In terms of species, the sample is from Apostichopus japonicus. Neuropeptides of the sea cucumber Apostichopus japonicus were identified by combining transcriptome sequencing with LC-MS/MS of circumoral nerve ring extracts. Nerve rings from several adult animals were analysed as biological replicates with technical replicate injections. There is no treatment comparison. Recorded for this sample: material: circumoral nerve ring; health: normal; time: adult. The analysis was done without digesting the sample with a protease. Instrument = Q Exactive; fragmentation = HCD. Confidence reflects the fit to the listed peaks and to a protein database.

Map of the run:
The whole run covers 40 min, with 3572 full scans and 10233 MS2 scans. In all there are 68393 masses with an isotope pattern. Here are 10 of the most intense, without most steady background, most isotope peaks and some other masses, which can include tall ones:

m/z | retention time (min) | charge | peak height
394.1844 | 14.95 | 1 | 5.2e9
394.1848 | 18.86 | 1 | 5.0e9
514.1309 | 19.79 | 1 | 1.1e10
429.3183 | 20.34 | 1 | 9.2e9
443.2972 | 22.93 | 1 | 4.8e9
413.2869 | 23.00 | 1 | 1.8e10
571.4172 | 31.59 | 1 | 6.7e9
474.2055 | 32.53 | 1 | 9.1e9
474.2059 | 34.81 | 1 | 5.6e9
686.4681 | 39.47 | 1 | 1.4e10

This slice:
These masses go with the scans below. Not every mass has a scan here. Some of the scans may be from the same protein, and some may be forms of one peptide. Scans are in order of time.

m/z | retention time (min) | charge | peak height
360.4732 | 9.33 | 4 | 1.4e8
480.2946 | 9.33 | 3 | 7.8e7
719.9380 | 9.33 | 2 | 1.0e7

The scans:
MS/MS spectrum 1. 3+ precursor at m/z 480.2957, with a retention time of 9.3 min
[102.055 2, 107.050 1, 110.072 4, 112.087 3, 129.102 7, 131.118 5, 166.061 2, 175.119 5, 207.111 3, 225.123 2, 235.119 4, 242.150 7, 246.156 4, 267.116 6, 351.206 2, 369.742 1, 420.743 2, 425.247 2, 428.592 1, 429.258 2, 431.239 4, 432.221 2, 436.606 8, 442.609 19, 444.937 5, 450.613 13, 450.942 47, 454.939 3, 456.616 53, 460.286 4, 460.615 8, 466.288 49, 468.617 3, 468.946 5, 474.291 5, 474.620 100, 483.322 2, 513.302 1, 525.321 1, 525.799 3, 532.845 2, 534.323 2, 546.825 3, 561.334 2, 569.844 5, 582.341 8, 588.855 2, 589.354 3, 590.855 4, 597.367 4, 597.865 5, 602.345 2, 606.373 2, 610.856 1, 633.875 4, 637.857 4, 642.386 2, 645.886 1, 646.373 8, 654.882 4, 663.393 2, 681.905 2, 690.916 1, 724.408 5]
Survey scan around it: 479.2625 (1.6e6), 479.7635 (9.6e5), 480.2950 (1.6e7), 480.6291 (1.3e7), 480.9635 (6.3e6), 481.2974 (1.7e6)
Ranked matches: {"IQLARRIRGERA": "99%"}
Fragment ions: 102.055: immonium E, 112.087: immonium R-NH3, 225.123: b_2-NH3, 242.150: b_2, 246.156: y_2, 351.206: y_6^2, 369.742: b_6^2, 420.743: y_7-NH3^2, 429.258: y_7^2, 432.221: y_4, 474.291: precursor-H2O^3, 474.620: precursor-NH3^3, 532.845: b_9^2, 588.855: b_10-NH3^2, 590.855: y_10-NH3^2, 597.367: b_10^2, 597.865: b_10^2+i, 654.882: y_11-NH3^2, 663.393: y_11^2

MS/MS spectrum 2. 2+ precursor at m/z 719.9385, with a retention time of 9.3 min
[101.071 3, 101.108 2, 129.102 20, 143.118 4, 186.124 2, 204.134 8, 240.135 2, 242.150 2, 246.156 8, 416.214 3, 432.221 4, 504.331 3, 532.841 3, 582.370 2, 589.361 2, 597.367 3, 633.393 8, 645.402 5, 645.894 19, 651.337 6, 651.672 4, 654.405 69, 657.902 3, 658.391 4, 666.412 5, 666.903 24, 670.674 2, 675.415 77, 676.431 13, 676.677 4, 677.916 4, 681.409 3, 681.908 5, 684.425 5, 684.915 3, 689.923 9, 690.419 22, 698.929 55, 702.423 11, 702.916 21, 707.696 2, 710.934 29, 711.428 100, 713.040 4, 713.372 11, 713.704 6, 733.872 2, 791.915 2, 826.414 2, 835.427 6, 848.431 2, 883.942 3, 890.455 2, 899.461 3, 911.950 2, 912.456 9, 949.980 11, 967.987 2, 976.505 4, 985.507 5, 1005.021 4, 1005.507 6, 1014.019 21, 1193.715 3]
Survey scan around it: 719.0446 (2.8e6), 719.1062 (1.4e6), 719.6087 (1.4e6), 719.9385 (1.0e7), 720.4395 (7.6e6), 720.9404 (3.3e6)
The same neutral mass as scan 1, in a different charge state and at about the same time. Recurring here: scan 1's b_2, b_9^2, b_10^2, y_2 and y_4.
Ranked matches: {"IQLARRIRGERA": "95%"}
Fragment ions: 101.071: immonium Q, 242.150: b_2, 246.156: y_2, 432.221: y_4, 504.331: b_8^2, 532.841: b_9^2, 582.370: b_5, 597.367: b_10^2, 654.405: y_11-H2O^2, 666.412: b_11-H2O^2, 666.903: b_11-NH3^2, 675.415: b_11^2, 710.934: precursor-H2O^2, 711.428: precursor-NH3^2, 1193.715: b_10

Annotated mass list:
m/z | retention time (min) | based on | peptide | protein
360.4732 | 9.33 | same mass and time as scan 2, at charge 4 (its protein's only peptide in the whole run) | IQLARRIRGERA | Histone H3, embryonic (A0A2G8LB53) (rests on one peptide)
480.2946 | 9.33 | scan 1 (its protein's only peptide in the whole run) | IQLARRIRGERA | Histone H3, embryonic (A0A2G8LB53) (rests on one peptide)
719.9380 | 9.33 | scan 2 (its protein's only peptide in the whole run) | IQLARRIRGERA | Histone H3, embryonic (A0A2G8LB53) (rests on one peptide)